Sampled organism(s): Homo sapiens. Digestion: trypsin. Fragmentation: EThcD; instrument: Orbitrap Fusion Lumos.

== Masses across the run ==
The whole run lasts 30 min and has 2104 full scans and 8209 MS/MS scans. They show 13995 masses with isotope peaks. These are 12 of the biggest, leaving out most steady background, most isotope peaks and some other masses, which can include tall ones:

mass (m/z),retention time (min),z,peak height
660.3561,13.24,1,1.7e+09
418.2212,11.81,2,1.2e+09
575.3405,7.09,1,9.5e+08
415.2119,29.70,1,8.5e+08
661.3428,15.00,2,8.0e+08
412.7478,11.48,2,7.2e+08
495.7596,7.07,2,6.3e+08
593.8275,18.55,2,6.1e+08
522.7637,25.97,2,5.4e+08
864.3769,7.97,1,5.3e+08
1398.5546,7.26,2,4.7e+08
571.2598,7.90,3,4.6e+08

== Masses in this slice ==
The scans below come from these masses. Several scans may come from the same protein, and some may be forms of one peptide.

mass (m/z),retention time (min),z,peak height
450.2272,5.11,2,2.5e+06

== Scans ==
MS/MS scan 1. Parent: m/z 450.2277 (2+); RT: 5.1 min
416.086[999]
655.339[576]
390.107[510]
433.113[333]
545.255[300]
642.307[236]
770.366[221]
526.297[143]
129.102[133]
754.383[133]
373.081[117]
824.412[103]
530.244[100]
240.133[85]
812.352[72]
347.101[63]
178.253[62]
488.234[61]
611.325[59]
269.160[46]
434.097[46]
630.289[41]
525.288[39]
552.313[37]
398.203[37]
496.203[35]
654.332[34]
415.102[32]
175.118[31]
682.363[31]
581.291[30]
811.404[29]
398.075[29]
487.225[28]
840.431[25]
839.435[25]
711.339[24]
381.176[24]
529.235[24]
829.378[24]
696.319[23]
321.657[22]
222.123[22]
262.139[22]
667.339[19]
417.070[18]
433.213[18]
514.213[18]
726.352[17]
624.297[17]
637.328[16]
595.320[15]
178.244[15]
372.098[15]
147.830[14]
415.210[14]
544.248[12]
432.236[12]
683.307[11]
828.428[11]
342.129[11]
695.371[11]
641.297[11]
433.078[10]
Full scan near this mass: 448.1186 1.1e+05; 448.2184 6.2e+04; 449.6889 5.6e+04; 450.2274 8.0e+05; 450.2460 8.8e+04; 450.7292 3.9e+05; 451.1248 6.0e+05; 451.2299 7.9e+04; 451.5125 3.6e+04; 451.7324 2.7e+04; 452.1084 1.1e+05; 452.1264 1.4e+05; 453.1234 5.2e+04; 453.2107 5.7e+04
Putative IDs:
#1 EKPGPEDK | firm, 99%
From: Folate receptor alpha (FOLR1, P15328)
Fragment annotation:
655.339 c6+
545.255 y5+
642.307 y6+
770.366 c7+
526.297 c5+
129.102 y1-H2O+
754.383 z7+
530.244 z5+H+
240.133 b2-H2O+
488.234 y4+
525.288 c5-H+
496.203 internal PGPED
654.332 c6-H+
381.176 internal PGPE
529.235 z5+
321.657 y6++
262.139 y2+
624.297 y6-H2O+
342.129 internal PED

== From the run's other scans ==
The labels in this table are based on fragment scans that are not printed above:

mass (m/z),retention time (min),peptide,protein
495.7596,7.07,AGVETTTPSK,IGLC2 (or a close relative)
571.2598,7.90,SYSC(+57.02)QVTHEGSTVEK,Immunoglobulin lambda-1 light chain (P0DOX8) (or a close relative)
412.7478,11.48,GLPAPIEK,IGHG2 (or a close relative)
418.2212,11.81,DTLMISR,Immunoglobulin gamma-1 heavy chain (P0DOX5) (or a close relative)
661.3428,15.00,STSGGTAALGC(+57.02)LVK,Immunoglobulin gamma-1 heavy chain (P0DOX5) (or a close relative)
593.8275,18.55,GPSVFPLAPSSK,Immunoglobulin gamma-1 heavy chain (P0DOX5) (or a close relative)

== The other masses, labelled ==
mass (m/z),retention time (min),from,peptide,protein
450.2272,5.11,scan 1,EKPGPEDK,FOLR1
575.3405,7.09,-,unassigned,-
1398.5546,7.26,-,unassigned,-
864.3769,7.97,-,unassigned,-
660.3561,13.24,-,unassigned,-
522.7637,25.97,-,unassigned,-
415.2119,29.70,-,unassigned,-